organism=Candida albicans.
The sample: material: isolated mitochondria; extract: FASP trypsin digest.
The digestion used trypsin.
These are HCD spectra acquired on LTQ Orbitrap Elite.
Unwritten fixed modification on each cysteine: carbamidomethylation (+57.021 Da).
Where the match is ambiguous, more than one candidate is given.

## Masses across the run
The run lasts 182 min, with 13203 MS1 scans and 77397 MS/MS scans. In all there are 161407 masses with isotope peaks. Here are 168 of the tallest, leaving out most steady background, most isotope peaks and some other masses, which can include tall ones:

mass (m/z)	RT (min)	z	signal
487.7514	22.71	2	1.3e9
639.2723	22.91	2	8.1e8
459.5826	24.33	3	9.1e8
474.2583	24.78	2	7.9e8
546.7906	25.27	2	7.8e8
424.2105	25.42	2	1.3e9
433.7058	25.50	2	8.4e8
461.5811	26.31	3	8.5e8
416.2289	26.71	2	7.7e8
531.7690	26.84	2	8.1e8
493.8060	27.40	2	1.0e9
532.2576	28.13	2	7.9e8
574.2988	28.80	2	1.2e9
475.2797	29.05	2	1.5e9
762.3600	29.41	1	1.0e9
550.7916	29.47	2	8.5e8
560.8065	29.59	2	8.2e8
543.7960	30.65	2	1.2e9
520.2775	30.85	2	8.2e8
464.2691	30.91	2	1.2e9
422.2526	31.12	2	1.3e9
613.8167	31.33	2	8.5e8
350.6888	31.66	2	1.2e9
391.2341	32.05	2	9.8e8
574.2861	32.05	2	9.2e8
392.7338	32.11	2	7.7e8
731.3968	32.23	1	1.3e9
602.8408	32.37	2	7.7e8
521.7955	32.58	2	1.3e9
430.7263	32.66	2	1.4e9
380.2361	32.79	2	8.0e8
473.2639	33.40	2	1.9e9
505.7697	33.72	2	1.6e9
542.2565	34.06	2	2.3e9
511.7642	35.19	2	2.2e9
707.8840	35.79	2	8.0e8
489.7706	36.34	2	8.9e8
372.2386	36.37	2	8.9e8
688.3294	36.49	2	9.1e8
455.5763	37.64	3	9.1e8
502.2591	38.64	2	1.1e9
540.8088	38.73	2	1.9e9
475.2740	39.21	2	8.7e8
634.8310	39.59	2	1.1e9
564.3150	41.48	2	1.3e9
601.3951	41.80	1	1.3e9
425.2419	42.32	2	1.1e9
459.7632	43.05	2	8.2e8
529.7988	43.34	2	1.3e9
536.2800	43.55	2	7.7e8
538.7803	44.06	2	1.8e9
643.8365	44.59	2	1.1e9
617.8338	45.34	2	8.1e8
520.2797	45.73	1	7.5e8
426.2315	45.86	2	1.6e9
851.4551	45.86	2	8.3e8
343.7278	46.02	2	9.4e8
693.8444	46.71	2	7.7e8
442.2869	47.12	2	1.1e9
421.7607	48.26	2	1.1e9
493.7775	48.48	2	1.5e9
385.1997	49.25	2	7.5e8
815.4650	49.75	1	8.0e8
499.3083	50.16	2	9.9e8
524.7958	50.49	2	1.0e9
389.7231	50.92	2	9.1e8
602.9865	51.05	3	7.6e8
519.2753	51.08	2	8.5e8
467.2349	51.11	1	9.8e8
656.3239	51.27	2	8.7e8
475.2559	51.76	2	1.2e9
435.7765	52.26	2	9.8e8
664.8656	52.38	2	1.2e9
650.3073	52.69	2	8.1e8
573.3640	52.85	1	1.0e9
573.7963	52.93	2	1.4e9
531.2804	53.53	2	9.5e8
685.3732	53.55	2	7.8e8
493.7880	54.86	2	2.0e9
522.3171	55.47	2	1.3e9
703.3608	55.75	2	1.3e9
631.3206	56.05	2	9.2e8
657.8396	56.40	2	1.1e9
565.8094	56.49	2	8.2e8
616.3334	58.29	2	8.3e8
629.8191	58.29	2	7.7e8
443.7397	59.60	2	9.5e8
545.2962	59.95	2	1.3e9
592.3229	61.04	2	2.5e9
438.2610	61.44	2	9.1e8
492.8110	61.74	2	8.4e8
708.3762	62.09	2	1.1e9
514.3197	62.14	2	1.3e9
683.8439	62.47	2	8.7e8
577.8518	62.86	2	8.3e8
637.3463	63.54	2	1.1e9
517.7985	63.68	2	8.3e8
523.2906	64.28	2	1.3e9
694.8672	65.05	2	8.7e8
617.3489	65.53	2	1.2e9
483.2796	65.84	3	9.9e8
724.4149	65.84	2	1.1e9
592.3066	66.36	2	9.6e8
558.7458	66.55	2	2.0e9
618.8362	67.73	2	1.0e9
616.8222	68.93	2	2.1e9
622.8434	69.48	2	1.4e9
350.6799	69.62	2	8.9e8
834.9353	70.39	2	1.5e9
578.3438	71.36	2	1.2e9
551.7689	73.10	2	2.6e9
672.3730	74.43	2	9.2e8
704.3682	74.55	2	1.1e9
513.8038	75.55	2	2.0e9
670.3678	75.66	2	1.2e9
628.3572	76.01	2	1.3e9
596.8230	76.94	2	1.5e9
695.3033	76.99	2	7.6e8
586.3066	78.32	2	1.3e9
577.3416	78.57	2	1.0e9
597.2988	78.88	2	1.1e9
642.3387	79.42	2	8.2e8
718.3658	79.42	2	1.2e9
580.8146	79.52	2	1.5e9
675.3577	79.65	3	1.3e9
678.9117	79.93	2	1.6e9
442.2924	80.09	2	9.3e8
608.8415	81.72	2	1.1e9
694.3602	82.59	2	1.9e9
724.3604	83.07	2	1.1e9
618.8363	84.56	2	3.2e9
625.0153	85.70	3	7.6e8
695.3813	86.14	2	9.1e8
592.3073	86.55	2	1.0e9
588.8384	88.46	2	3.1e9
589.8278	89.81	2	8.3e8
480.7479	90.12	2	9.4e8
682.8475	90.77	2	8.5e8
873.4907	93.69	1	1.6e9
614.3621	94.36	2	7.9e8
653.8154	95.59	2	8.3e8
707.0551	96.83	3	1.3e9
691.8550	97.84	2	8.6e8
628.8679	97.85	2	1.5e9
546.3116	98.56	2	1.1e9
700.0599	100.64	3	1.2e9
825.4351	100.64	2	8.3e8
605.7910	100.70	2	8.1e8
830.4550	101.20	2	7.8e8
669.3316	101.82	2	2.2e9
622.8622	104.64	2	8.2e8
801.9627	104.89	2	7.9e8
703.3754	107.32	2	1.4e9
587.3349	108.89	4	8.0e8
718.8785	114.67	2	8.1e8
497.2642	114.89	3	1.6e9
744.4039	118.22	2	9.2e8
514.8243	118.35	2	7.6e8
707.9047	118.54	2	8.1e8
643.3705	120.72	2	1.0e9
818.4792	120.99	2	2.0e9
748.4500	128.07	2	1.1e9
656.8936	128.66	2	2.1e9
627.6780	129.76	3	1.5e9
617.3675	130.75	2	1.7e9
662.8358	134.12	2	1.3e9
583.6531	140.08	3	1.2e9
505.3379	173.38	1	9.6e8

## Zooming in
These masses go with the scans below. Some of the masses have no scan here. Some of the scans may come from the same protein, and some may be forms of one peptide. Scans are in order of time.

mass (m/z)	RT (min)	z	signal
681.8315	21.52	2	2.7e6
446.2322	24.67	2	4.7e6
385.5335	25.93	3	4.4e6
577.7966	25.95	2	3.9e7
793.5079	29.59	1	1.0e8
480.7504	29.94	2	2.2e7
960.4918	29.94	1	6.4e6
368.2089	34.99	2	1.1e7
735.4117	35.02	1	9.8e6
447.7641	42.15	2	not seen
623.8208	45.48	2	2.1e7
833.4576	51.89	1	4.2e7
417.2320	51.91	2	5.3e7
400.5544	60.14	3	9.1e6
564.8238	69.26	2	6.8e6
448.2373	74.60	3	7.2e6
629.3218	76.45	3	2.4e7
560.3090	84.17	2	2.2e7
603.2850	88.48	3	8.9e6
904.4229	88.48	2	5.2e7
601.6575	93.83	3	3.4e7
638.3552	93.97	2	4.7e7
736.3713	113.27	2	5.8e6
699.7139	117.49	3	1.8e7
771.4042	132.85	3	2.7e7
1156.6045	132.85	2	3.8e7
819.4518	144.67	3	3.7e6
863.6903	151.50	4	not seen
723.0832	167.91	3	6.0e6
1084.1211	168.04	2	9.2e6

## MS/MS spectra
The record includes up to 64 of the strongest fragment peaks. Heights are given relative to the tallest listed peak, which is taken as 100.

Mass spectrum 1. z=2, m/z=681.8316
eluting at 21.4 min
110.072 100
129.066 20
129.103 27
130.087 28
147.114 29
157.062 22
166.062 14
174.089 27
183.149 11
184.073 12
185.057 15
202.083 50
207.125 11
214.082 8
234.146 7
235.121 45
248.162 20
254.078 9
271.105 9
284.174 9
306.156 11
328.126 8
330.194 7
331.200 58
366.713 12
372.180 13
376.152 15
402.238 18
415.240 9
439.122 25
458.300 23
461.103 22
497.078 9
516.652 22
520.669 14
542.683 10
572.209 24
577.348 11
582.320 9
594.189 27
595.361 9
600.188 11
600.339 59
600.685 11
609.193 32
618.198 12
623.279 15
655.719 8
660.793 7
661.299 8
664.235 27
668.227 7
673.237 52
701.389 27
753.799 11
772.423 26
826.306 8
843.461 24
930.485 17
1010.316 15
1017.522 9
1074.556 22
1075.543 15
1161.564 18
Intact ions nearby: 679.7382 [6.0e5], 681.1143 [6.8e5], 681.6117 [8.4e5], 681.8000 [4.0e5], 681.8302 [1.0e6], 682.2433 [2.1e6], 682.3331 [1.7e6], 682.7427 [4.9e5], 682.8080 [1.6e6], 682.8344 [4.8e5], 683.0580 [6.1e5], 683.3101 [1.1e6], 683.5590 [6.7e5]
Annotation:
147.114	y1
234.146	y2
331.200	y3
402.238	y4
600.339	y6
701.389	y7
772.423	y8
843.461	y9
930.485	y10
1017.522	y11
1074.556	y12
202.083	b2
129.103	y1-H2O
130.087	y1-NH3
184.073	b2-H2O
185.057	b2-NH3
271.105	b3-H2O
328.126	b4-H2O
174.089	a2
Candidates: {"NSSGSSAATPTAPSK": "very strong, 99%"}

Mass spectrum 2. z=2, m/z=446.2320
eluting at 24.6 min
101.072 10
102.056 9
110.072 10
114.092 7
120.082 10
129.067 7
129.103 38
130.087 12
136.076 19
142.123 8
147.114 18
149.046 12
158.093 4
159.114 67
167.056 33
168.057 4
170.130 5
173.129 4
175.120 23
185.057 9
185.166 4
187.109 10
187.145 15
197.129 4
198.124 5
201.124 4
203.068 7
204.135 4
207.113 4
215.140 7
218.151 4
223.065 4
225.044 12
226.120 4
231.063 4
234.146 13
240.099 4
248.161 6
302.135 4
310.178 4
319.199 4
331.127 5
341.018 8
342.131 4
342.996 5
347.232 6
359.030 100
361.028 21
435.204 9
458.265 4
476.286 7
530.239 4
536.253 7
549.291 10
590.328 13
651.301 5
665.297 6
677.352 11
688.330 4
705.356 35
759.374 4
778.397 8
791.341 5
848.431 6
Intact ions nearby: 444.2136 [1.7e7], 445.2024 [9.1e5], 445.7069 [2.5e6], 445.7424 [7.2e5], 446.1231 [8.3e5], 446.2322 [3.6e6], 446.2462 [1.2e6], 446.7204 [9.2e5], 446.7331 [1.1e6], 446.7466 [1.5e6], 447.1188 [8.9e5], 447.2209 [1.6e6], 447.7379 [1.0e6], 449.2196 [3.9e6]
Annotation:
175.120	y1
476.286	y4
590.328	y5
705.356	y6
187.109	b2
302.135	b3
158.093	y1-NH3
688.330	y6-NH3
159.114	a2
Candidates: {"SVDNSLTR": "very strong, 98%"}

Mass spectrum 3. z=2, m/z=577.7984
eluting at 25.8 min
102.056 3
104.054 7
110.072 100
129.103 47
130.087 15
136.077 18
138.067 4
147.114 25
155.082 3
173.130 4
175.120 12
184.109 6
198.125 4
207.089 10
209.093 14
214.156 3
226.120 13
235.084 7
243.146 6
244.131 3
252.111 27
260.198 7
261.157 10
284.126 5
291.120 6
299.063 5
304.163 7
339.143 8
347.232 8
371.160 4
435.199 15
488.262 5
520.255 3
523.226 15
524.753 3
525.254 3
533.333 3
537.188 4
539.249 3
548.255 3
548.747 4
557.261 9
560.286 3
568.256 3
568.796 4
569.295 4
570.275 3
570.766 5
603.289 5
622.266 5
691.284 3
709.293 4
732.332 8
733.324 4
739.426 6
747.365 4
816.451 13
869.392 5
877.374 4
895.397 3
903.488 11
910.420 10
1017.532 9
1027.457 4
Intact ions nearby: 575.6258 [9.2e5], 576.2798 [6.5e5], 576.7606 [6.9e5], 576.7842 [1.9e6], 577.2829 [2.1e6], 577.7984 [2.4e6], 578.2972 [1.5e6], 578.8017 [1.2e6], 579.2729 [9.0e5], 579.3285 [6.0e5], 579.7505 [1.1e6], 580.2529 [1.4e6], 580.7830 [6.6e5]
Annotation:
147.114	y1
260.198	y2
347.232	y3
533.333	y5
816.451	y8
903.488	y9
1017.532	y10
252.111	b2
339.143	b3
622.266	b6
709.293	b7
895.397	b9
129.103	y1-H2O
130.087	y1-NH3
235.084	b2-NH3
691.284	b7-H2O
568.796	p-H2O^2+
155.082	internal PG
284.126	internal PGE
371.160	internal SPGE
557.261	internal PGESVS
102.056	imm. E
110.072	imm. H
569.295	p-H2O^2+ 13C
Candidates: {"HNSPGESVSLK": "very strong, 99%"}

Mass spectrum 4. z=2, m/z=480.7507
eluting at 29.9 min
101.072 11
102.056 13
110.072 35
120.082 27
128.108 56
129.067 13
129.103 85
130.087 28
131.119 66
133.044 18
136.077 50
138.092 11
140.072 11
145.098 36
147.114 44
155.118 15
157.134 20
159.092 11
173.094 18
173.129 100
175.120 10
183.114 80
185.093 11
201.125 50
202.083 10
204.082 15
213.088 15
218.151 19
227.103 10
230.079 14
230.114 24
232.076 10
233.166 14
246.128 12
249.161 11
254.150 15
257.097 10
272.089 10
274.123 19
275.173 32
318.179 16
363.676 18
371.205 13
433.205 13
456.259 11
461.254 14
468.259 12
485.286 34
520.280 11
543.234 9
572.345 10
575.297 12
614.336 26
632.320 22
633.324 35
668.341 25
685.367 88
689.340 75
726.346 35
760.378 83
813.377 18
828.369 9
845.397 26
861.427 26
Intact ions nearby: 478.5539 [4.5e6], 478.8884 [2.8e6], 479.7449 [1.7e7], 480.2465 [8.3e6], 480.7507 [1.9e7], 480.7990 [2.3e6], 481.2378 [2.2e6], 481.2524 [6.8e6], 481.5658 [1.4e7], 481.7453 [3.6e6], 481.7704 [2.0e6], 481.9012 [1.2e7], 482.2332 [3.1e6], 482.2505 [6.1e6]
Annotation:
147.114	y1
218.151	y2
275.173	y3
461.254	y4
575.297	y6
632.320	y7
689.340	y8
760.378	y9
861.427	y10
201.125	b2
129.103	y1-H2O
130.087	y1-NH3
183.114	b2-H2O
254.150	b3-H2O
173.129	a2
230.114	internal TAG
159.092	imm. W
Candidates: {"VTAGGGGWGAK": "very strong, 99%"}

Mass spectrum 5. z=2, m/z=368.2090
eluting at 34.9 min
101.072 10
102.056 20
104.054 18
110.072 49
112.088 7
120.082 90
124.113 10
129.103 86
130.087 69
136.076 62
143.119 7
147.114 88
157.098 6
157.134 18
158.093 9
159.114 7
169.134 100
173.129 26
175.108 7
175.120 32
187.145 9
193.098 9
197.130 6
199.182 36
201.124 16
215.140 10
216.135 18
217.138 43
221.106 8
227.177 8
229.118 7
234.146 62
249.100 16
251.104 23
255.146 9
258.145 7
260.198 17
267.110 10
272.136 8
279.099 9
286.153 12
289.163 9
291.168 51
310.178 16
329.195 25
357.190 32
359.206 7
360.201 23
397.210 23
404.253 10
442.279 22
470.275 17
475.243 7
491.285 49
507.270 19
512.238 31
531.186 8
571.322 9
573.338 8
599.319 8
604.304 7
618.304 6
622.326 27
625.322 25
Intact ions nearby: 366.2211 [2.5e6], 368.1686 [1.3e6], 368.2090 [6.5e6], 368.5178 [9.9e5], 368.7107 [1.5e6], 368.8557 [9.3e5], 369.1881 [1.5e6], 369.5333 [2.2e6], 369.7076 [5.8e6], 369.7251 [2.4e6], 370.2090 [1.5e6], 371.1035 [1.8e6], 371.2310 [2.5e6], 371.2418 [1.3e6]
Annotation:
147.114	y1
234.146	y2
291.168	y3
404.253	y4
491.285	y5
622.326	y6
129.103	y1-H2O
130.087	y1-NH3
216.135	y2-H2O
217.138	a2
359.206	p-H2O^2+
258.145	internal SIG
104.054	imm. M
Candidates: {"LMSIGSK": "very strong, 99%"}

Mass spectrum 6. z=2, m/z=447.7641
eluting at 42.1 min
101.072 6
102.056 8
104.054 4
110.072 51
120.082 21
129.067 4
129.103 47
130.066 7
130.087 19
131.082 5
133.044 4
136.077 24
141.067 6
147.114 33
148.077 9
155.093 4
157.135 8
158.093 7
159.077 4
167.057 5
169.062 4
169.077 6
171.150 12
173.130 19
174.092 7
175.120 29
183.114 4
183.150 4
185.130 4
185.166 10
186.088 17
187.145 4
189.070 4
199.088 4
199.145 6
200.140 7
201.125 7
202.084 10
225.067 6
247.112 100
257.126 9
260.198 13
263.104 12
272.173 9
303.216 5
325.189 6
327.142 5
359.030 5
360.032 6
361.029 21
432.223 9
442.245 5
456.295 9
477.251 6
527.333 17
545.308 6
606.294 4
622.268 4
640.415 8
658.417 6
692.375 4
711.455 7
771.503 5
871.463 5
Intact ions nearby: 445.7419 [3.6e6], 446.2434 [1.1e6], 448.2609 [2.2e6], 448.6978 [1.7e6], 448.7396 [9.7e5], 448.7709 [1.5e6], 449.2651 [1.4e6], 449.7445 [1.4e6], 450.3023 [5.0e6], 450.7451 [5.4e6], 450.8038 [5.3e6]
Annotation: nothing assigned
Candidates: unassigned

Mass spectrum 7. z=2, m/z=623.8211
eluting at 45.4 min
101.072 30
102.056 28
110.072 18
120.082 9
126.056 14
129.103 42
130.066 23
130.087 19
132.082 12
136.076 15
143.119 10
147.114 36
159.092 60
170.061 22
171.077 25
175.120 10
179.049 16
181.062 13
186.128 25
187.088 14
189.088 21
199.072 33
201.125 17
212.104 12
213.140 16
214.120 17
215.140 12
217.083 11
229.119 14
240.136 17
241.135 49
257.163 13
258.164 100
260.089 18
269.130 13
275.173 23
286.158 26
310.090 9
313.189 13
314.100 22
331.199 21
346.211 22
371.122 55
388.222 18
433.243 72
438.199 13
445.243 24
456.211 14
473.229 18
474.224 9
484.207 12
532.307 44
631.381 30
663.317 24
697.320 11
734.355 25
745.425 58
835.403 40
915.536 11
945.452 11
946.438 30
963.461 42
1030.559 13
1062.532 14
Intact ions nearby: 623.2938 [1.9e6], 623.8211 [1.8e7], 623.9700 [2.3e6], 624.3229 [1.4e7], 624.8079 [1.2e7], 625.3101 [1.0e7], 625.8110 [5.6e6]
Annotation:
147.114	y1
275.173	y2
346.211	y3
433.243	y4
532.307	y5
631.381	y6
745.425	y7
915.536	y9
1030.559	y10
217.083	b2
129.103	y1-H2O
130.087	y1-NH3
257.163	y2-H2O
199.072	b2-H2O
314.100	b3-H2O
371.122	b4-H2O
484.207	b5-H2O
697.320	b7-H2O
102.056	a1
189.088	a2
260.089	internal SDG
313.189	internal NVV
101.072	imm. Q
Candidates: {"ESDGLNVVSAQK": "very strong, 99%"}
Apparently also in the isolation window: WVQTAMSGGPSK, 2+, precursor 624.81. Ions: b2 286.158, y3 331.199, y4 388.222, y5 445.243, y7 663.317, y8 734.355, y9 835.403, y10 963.461, y11 1062.532

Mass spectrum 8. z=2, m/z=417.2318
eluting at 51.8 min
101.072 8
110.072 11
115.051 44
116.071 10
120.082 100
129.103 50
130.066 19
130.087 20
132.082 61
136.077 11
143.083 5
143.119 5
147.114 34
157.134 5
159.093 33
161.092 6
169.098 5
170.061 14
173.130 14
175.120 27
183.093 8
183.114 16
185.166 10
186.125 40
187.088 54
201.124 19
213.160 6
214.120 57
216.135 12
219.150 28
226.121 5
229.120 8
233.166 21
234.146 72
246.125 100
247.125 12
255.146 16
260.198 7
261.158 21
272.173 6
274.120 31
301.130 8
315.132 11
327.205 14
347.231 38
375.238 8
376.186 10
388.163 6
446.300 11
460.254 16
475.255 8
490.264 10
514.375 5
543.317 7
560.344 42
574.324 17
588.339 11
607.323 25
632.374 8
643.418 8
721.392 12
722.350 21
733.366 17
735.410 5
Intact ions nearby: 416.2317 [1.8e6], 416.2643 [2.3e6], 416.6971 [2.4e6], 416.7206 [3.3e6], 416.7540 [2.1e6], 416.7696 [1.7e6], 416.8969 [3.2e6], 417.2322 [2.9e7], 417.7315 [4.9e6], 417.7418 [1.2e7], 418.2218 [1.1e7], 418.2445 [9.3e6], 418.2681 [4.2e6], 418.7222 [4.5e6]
Annotation:
147.114	y1
234.146	y2
347.231	y3
446.300	y4
560.344	y5
274.120	b2
388.163	b3
129.103	y1-H2O
130.087	y1-NH3
216.135	y2-H2O
543.317	y5-NH3
246.125	a2
327.205	internal NVI
159.093	imm. W
Candidates: {"SWNVISK": "very strong, 99%"}
Apparently also in the isolation window: LDFSTPR, 2+, precursor 418.22. Ions: y1 175.120, b2 229.120, y2 272.173, b3 376.186, y4 460.254, y5 607.323, y6 722.350

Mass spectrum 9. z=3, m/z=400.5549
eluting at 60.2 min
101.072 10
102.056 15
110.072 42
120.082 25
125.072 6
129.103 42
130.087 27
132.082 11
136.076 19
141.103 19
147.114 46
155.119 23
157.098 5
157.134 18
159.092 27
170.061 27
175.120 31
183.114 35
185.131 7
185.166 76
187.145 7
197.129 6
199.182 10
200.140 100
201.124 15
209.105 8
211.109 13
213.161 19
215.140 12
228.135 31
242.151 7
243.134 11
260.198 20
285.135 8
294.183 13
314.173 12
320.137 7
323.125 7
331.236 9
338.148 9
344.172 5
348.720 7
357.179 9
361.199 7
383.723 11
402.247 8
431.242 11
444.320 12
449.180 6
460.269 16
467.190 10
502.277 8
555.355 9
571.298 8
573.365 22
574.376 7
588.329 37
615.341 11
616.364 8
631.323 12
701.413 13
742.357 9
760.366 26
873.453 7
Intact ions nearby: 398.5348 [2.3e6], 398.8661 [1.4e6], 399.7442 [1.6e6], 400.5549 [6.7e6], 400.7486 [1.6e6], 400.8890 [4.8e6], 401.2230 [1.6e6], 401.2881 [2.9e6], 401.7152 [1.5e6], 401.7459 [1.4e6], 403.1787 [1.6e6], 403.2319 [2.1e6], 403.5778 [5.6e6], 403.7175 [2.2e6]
Annotation:
147.114	y1
294.183	y2
431.242	y3
502.277	y4
631.323	y5
760.366	y6
873.453	y7
213.161	b2
129.103	y1-H2O
130.087	y1-NH3
742.357	y6-H2O
185.166	a2
320.137	internal EAH-H2O
338.148	internal EAH
357.179	internal NIE
467.190	internal EEAH
102.056	imm. E
110.072	imm. H
120.082	imm. F
Candidates: {"VLNIEEAHFK": "very strong, 99%"}

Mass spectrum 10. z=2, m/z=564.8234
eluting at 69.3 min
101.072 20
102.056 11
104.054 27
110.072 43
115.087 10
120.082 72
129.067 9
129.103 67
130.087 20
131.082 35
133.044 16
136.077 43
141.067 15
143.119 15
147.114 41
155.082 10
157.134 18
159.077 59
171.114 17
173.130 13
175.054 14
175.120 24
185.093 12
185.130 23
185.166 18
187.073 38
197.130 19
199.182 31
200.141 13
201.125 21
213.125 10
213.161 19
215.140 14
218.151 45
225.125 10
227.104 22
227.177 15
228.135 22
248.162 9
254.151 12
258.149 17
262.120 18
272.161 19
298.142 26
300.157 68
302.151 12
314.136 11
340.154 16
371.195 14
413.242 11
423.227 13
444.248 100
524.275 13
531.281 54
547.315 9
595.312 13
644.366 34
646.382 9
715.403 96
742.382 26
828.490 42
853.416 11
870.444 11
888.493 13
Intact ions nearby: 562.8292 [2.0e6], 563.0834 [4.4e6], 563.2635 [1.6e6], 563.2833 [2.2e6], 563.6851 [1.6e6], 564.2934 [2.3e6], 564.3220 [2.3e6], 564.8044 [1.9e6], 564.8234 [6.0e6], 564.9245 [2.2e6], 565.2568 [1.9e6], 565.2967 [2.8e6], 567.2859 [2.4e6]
Annotation:
147.114	y1
218.151	y2
444.248	y4
531.281	y5
644.366	y6
715.403	y7
828.490	y8
187.073	b2
300.157	b3
413.242	b4
129.103	y1-H2O
130.087	y1-NH3
200.141	y2-H2O
201.125	y2-NH3
159.077	a2
272.161	a3
157.134	internal IA-CO
185.093	internal SP
185.130	internal IA
199.182	internal II-CO
227.104	internal PE
227.177	internal II
298.142	internal PEA
314.136	internal SPE
102.056	imm. E
Candidates: {"ADIIALSPEAK as its M+1 isotope": "very strong, 99%"}

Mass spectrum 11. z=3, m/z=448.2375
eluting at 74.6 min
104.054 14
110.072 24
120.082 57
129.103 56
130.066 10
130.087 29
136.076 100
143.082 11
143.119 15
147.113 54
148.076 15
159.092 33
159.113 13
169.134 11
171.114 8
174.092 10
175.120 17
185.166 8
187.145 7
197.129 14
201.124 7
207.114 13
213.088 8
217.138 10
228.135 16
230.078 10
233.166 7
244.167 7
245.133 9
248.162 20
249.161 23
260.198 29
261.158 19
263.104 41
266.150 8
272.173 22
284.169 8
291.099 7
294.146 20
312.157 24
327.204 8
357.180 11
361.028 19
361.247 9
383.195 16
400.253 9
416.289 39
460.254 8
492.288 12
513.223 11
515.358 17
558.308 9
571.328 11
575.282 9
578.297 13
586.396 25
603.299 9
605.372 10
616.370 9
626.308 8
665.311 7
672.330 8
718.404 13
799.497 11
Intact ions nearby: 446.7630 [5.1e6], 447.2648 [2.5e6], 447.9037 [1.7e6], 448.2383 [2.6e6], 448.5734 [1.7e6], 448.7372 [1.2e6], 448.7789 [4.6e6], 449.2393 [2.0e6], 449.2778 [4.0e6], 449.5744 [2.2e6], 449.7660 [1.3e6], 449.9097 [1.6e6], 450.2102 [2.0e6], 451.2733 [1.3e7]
Annotation:
147.113	y1
261.158	y2
513.223	b4
626.308	b5
129.103	y1-H2O
130.087	y1-NH3
110.072	imm. H
120.082	imm. F
Candidates: {"NFHNLLNDINK as its M+1 isotope": "strong, 90%"}

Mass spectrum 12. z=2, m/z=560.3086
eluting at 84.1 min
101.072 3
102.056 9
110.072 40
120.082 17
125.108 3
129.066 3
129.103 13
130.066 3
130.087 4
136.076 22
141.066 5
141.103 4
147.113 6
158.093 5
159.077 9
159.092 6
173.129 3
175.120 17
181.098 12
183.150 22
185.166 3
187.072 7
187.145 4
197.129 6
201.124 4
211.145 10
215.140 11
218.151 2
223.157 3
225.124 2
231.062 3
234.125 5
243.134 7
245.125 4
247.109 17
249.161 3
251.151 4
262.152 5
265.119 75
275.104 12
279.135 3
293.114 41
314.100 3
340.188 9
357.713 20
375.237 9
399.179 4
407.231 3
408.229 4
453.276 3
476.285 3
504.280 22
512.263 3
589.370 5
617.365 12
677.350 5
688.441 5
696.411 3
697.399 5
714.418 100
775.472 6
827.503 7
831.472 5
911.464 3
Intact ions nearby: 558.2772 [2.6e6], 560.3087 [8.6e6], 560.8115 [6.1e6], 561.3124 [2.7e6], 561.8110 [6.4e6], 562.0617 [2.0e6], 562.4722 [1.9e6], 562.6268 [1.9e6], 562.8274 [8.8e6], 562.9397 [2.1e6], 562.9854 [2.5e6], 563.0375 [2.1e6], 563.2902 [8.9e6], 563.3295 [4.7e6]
Annotation:
175.120	y1
262.152	y2
375.237	y3
504.280	y4
617.365	y5
714.418	y6
357.713	y6^2+
827.503	y7
293.114	b2
158.093	y1-NH3
245.125	y2-NH3
696.411	y6-H2O
275.104	b2-H2O
102.056	a1
265.119	a2
173.129	internal LS-CO
183.150	internal IP-CO
201.124	internal LS
211.145	internal IP
215.140	internal IE-CO
225.124	internal IE-H2O
243.134	internal IE
340.188	internal PIE
453.276	internal IPIE
136.076	imm. Y
Candidates: {"EYIPIELSR": "very strong, 99%"}

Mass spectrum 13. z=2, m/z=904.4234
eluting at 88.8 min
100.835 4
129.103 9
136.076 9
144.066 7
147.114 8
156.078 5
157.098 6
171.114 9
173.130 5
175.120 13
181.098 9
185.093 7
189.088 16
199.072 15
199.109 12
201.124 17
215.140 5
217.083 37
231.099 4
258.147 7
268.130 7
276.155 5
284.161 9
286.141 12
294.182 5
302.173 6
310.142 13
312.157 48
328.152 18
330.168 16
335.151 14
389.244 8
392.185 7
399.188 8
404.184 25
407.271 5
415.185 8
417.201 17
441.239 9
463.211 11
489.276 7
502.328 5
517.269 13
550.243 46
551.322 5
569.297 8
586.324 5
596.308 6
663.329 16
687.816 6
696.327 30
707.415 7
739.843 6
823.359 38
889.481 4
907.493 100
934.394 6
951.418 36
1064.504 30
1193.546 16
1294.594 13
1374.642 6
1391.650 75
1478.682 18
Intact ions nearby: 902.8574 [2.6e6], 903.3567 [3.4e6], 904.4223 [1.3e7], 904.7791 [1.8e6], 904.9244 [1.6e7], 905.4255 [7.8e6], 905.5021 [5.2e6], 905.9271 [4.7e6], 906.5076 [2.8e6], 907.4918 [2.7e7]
Annotation:
175.120	y1
335.151	y2
463.211	y3
550.243	y4
663.329	y5
823.359	y6
951.418	y7
1064.504	y8
1193.546	y9
1294.594	y10
1391.650	y11
696.327	y11^2+
1478.682	y12
739.843	y12^2+
217.083	b2
330.168	b3
417.201	b4
934.394	y7-NH3
687.816	y11-NH3^2+
199.072	b2-H2O
312.157	b3-H2O
399.188	b4-H2O
189.088	a2
302.173	a3
157.098	internal SP-CO
171.114	internal PT-CO
173.130	internal LS-CO
181.098	internal PT-H2O
185.093	internal SP
199.109	internal PT
201.124	internal LS
215.140	internal TL
231.099	internal TE
268.130	internal SPT-H2O
286.141	internal SPT
310.142	internal PTE-H2O
328.152	internal PTE
415.185	internal SPTE
441.239	internal PTEL
569.297	internal PTELQ
Candidates: {"DTLSPTELQCISQCR": "very strong, 99%"}

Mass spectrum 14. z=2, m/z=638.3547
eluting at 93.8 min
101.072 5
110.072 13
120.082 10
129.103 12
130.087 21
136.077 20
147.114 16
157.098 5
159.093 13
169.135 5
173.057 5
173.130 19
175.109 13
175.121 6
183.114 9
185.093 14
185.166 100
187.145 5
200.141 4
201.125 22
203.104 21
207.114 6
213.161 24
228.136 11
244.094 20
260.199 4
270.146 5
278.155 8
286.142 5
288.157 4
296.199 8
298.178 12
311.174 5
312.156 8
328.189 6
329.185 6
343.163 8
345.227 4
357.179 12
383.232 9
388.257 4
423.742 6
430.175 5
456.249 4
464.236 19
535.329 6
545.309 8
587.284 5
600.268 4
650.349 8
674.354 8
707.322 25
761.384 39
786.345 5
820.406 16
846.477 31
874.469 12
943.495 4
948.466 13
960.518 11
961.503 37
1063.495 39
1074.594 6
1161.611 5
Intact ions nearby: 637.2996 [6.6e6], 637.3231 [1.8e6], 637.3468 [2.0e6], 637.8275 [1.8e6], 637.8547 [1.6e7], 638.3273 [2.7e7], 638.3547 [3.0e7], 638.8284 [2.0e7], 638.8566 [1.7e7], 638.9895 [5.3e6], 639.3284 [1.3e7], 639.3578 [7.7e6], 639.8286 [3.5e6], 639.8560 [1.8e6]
Annotation:
147.114	y1
260.199	y2
388.257	y3
535.329	y4
650.349	y5
846.477	y7
423.742	y7^2+
960.518	y8
203.104	b2
129.103	y1-H2O
130.087	y1-NH3
943.495	y8-NH3
185.093	b2-H2O
298.178	b3-H2O
175.109	a2
311.174	internal NPV
312.156	internal PVD
329.185	internal TIN
587.284	internal PVDFQ
101.072	imm. Q
120.082	imm. F
Candidates: {"TTINPVDFQLK": "very strong, 99%"}
Apparently also in the isolation window: LSISISEAEVAR, 2+, precursor 637.85. Ions: y1 175.121, b2 201.125, y3 345.227, y5 545.309, y6 674.354, y7 761.384, y8 874.469, y9 961.503, y11 1161.611

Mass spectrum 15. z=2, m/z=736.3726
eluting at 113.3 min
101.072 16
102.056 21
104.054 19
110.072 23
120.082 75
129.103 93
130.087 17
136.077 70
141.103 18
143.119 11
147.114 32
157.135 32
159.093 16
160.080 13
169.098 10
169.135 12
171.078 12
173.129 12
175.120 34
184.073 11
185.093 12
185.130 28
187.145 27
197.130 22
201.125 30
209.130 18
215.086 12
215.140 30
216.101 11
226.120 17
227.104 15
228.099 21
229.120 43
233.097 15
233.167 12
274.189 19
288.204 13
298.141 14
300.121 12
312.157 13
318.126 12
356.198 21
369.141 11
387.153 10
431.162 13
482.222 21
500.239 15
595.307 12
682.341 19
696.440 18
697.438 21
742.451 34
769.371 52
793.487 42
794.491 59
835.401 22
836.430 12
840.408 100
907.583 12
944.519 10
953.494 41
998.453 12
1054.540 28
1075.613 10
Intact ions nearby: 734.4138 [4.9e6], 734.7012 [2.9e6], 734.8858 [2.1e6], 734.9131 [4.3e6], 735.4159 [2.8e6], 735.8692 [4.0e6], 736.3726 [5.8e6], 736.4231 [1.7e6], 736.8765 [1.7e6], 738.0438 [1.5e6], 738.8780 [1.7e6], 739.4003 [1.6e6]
Annotation:
175.120	y1
482.222	y3
595.307	y4
682.341	y5
769.371	y6
840.408	y7
953.494	y8
1054.540	y9
229.120	b2
318.126	y2-NH3
298.141	b3-H2O
500.239	b5-H2O
201.125	a2
120.082	imm. F
Candidates: {"LDSTTIASSLFCR as its M+1 isotope": "very strong, 99%"}

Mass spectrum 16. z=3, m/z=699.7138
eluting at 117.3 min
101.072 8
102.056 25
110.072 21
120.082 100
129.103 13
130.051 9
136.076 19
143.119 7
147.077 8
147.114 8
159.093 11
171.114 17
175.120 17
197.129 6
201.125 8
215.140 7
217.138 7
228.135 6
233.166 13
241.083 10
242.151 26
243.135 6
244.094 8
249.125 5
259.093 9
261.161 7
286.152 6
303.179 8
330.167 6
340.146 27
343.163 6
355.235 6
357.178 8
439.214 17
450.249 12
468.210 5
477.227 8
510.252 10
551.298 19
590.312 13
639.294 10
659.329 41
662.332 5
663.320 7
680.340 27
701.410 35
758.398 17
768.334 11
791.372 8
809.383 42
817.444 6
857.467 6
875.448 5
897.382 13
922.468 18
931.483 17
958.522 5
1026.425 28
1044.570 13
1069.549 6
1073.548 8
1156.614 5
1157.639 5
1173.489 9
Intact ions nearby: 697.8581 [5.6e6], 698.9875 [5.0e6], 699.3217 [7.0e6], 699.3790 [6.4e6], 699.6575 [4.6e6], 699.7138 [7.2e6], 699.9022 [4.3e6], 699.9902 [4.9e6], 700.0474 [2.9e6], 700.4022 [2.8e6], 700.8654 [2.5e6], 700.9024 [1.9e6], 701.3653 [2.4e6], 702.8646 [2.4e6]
Annotation:
175.120	y1
659.329	y5
330.167	y5^2+
758.398	y6
857.467	y7
958.522	y8
1073.548	y9
244.094	b2
357.178	b3
468.210	b4-NH3
101.072	a1
228.135	internal VAG
343.163	internal AGVD
355.235	internal LQL
110.072	imm. H
136.076	imm. Y
Candidates: {"QDLQLVVAGVDTVVPYSHR as its M+1 isotope": "strong, 90%"}

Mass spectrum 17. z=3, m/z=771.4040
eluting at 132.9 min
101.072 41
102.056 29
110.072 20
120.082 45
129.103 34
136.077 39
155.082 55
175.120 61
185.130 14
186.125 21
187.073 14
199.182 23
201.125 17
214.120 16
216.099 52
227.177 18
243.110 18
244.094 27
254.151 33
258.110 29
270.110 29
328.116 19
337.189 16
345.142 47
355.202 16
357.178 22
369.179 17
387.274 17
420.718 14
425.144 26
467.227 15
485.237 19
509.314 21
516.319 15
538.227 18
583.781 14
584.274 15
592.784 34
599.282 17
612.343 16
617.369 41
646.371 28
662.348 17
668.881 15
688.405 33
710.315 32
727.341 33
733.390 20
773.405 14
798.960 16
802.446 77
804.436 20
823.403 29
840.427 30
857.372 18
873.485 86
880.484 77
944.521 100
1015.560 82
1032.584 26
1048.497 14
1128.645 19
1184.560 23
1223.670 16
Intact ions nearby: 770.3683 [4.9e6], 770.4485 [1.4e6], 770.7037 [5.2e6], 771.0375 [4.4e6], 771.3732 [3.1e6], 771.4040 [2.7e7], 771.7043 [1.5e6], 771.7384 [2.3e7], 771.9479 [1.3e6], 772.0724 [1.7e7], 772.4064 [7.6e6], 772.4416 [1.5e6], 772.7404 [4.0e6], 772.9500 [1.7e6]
Annotation:
175.120	y1
387.274	y3
516.319	y4
617.369	y5
688.405	y6
802.446	y7
873.485	y8
944.521	y9
1015.560	y10
1128.645	y11
244.094	b2
357.178	b3
485.237	b4
599.282	b5
727.341	b6
840.427	b7
1184.560	b10
467.227	b4-H2O
710.315	b6-NH3
823.403	b7-NH3
101.072	a1
216.099	a2
185.130	internal LA
201.125	internal IS
214.120	internal AAA
243.110	internal QN
258.110	internal QE
345.142	internal SQE
102.056	imm. E
Candidates: {"QDLQNQISQELAAANATELVR": "very strong, 99%"}

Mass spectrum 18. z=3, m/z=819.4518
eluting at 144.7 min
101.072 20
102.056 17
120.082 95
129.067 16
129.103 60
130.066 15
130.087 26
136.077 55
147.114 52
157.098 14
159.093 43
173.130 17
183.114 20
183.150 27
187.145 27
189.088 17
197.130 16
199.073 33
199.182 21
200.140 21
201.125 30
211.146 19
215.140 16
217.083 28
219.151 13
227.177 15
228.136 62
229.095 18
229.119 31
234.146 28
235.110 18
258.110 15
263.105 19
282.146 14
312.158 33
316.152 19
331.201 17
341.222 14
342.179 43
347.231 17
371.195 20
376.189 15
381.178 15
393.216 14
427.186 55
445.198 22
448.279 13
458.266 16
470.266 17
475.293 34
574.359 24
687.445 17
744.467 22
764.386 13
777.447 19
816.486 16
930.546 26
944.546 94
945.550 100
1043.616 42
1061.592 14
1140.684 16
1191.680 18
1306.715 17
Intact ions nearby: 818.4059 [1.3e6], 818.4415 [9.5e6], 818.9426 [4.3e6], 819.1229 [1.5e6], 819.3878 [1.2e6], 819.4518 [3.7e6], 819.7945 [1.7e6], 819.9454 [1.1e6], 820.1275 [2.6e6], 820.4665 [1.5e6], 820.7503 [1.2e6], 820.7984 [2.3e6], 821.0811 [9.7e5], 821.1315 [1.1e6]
Annotation:
147.114	y1
448.279	y4
777.447	y7
1061.592	y10
228.136	b2
342.179	b3
129.103	y1-H2O
130.087	y1-NH3
200.140	a2
101.072	imm. Q
Candidates: {"INNILQN[Deamidated]DIDKLNGITIDSLTK": "weak, 50%", "INNILQ[Deamidated]NDIDKLNGITIDSLTK": "very weak, 15%", "INNILQNDIDKLNGITIDSLTK as its M+1 isotope": "very weak, 10%"}
Deamidation and a 13C precursor both add about 1 Da.

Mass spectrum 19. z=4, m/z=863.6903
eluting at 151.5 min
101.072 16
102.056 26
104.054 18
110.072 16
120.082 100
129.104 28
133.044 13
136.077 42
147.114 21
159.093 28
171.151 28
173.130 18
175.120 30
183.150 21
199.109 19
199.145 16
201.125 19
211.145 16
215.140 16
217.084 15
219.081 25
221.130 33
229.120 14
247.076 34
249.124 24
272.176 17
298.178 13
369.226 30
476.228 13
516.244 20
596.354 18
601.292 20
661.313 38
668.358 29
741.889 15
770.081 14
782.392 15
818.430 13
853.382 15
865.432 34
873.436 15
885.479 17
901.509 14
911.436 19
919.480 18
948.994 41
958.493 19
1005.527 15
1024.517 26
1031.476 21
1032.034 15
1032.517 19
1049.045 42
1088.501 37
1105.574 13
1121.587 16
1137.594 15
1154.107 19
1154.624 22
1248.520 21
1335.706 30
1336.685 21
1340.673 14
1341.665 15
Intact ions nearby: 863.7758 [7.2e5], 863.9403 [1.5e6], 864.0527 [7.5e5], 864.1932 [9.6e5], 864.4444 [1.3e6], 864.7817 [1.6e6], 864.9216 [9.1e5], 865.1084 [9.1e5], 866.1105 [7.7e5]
Annotation:
175.120	y1
272.176	y2
369.226	y3
1340.673	y11
948.994	y17^2+
1005.527	y18^2+
1049.045	y19^2+
1105.574	y20^2+
1154.107	y21^2+
601.292	b6
102.056	imm. E
159.093	imm. W
1341.665	y11 13C
Candidates: {"N[Deamidated]GVSELWLDEPISIGDSALLEEKDDINKPPR as its M+1 isotope": "strong, 85%"}

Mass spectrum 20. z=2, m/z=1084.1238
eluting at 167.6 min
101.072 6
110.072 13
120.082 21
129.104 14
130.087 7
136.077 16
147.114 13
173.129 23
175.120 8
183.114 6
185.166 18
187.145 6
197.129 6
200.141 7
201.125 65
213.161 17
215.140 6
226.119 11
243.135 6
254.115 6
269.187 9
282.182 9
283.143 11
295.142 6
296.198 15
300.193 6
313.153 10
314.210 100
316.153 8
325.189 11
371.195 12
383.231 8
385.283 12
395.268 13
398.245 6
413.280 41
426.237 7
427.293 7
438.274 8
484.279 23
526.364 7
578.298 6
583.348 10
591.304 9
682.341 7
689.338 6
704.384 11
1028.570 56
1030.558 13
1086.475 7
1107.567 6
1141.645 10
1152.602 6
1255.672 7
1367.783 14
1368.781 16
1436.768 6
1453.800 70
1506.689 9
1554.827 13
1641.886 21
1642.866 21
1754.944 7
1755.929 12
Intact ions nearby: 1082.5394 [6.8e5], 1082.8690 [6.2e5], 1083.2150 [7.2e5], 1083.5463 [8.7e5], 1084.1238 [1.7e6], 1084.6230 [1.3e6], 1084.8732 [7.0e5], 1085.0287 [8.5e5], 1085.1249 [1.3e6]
Annotation:
147.114	y1
591.304	y5
704.384	y6
1028.570	y9
1141.645	y10
1453.800	y13
1641.886	y15
1754.944	y16
201.125	b2
314.210	b3
413.280	b4
526.364	b5
129.104	y1-H2O
130.087	y1-NH3
1436.768	y13-NH3
183.114	b2-H2O
296.198	b3-H2O
395.268	b4-H2O
173.129	a2
385.283	a4
185.166	internal LV-CO
213.161	internal LV
215.140	internal IE-CO
226.119	internal PQ
243.135	internal IE
282.182	internal VLS-H2O
295.142	internal PTN-H2O
300.193	internal VLS
313.153	internal PTN
316.153	internal DSI
325.189	internal NLP
426.237	internal PTNL
438.274	internal LPQV
682.341	internal PQVIED
101.072	imm. Q
Candidates: {"SLLVLSTPTNLPQVIEDSIK": "very strong, 99%"}

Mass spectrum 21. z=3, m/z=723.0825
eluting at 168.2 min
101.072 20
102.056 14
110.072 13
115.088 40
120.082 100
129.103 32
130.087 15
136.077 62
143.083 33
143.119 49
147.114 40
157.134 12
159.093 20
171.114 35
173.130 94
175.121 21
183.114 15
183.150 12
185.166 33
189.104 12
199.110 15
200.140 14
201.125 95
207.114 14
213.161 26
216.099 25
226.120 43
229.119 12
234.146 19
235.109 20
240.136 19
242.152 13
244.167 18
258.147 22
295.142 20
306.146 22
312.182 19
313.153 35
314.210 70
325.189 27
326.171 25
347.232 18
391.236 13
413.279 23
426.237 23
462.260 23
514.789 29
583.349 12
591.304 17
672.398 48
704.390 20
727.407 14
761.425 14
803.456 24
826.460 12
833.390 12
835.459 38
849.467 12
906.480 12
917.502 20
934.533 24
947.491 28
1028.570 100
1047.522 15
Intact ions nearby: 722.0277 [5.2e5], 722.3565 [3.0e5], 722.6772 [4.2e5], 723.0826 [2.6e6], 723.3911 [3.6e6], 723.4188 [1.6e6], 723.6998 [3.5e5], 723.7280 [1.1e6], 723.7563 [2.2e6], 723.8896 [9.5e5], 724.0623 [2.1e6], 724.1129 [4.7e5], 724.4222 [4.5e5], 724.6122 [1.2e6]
The same neutral mass as scan 20, in a different charge state. Shared peaks include scan 20's b2, b3, b4, y1, y5, y6 and y9.
Annotation:
147.114	y1
347.232	y3
462.260	y4
591.304	y5
704.390	y6
803.456	y7
1028.570	y9
514.789	y9^2+
727.407	y13^2+
201.125	b2
314.210	b3
413.279	b4
129.103	y1-H2O
130.087	y1-NH3
183.114	b2-H2O
173.130	a2
295.142	internal PTN-H2O
313.153	internal PTN
325.189	internal NLP
426.237	internal PTNL
101.072	imm. Q
102.056	imm. E
Candidates: {"SLLVLSTPTNLPQVIEDSIK": "very strong, 99%"}
Apparently also in the isolation window: GISIQGEVGVDFPK, 2+, precursor 723.39. Ions: b2 171.114, y2 244.167, b3 258.147, y3 391.236, y7 761.425, y9 947.491

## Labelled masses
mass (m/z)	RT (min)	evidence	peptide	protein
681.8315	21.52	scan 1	NSSGSSAATPTAPSK	Globin domain-containing protein (A0A1D8PD58)
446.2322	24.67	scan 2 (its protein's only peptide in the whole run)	SVDNSLTR	YMC2 (rests on one peptide)
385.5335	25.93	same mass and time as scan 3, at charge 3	HNSPGESVSLK	FIST domain-containing protein (A0A1D8PN37)
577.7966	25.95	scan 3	HNSPGESVSLK	FIST domain-containing protein (A0A1D8PN37)
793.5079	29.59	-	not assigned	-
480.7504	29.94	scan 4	VTAGGGGWGAK	FIST domain-containing protein (A0A1D8PN37)
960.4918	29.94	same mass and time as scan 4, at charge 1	VTAGGGGWGAK	FIST domain-containing protein (A0A1D8PN37)
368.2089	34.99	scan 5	LMSIGSK	FIST domain-containing protein (A0A1D8PN37)
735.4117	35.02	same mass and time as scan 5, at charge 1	LMSIGSK	FIST domain-containing protein (A0A1D8PN37)
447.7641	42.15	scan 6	not assigned	-
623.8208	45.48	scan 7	ESDGLNVVSAQK	FIST domain-containing protein (A0A1D8PN37)
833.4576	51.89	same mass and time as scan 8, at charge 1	SWNVISK	TIM13
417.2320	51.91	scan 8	SWNVISK	TIM13
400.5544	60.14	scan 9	VLNIEEAHFK	Globin domain-containing protein (A0A1D8PD58)
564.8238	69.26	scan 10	ADIIALSPEAK as its M+1 isotope	FIST domain-containing protein (A0A1D8PN37)
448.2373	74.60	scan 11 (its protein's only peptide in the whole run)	NFHNLLNDINK as its M+1 isotope	Endoplasmic reticulum protein ERp29, C-terminal domain family protein (A0A8H6F7A0) (rests on one peptide)
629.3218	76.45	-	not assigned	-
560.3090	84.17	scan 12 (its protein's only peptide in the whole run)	EYIPIELSR	Endoplasmic reticulum protein ERp29, C-terminal domain family protein (A0A8H6F7A0) (rests on one peptide)
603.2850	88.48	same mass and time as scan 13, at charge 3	DTLSPTELQCISQCR	TIM13
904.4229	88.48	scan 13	DTLSPTELQCISQCR	TIM13
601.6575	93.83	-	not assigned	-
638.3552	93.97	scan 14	TTINPVDFQLK	FIST domain-containing protein (A0A1D8PN37)
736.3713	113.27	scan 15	LDSTTIASSLFCR as its M+1 isotope	Globin domain-containing protein (A0A1D8PD58)
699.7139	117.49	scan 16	QDLQLVVAGVDTVVPYSHR as its M+1 isotope	FIST domain-containing protein (A0A1D8PN37)
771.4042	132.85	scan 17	QDLQNQISQELAAANATELVR	TIM13
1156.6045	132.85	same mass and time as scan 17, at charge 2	QDLQNQISQELAAANATELVR	TIM13
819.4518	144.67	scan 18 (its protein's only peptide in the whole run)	INNILQN[Deamidated]DIDKLNGITIDSLTK (only a guess)	Endoplasmic reticulum protein ERp29, C-terminal domain family protein (A0A8H6F7A0), if the peptide is right (rests on one peptide)
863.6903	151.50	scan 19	N[Deamidated]GVSELWLDEPISIGDSALLEEKDDINKPPR as its M+1 isotope	FIST domain-containing protein (A0A1D8PN37)
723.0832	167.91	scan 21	SLLVLSTPTNLPQVIEDSIK	FIST domain-containing protein (A0A1D8PN37)
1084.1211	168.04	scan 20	SLLVLSTPTNLPQVIEDSIK	FIST domain-containing protein (A0A1D8PN37)

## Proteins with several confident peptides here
- Scans 1, 9 and 15: 3 peptides of Globin domain-containing protein (CAALFM_C103870CA, A0A1D8PD58). These scans cover residues 308-320, 378-387 and 532-546 of its 563 residues.
- Scans 3, 4, 5, 7, 10, 14, 16, 19, 20 and 21: 9 peptides of FIST domain-containing protein (CAALFM_C501190WA, A0A1D8PN37). These scans cover residues 18-28, 37-56, 61-122, 232-238, 259-280 and 355-365 of its 370 residues.
- Scans 8, 13 and 17: 3 peptides of Mitochondrial import inner membrane translocase subunit TIM13 (TIM13, Q5AF54). These scans cover residues 34-54, 70-84 and 90-96 of its 108 residues.
- Scans 11 and 12: 2 peptides of Endoplasmic reticulum protein ERp29, C-terminal domain family protein (FOB64_000647, A0A8H6F7A0). These scans cover residues 33-43 and 124-132 of its 163 residues. Scan 18 may belong here too.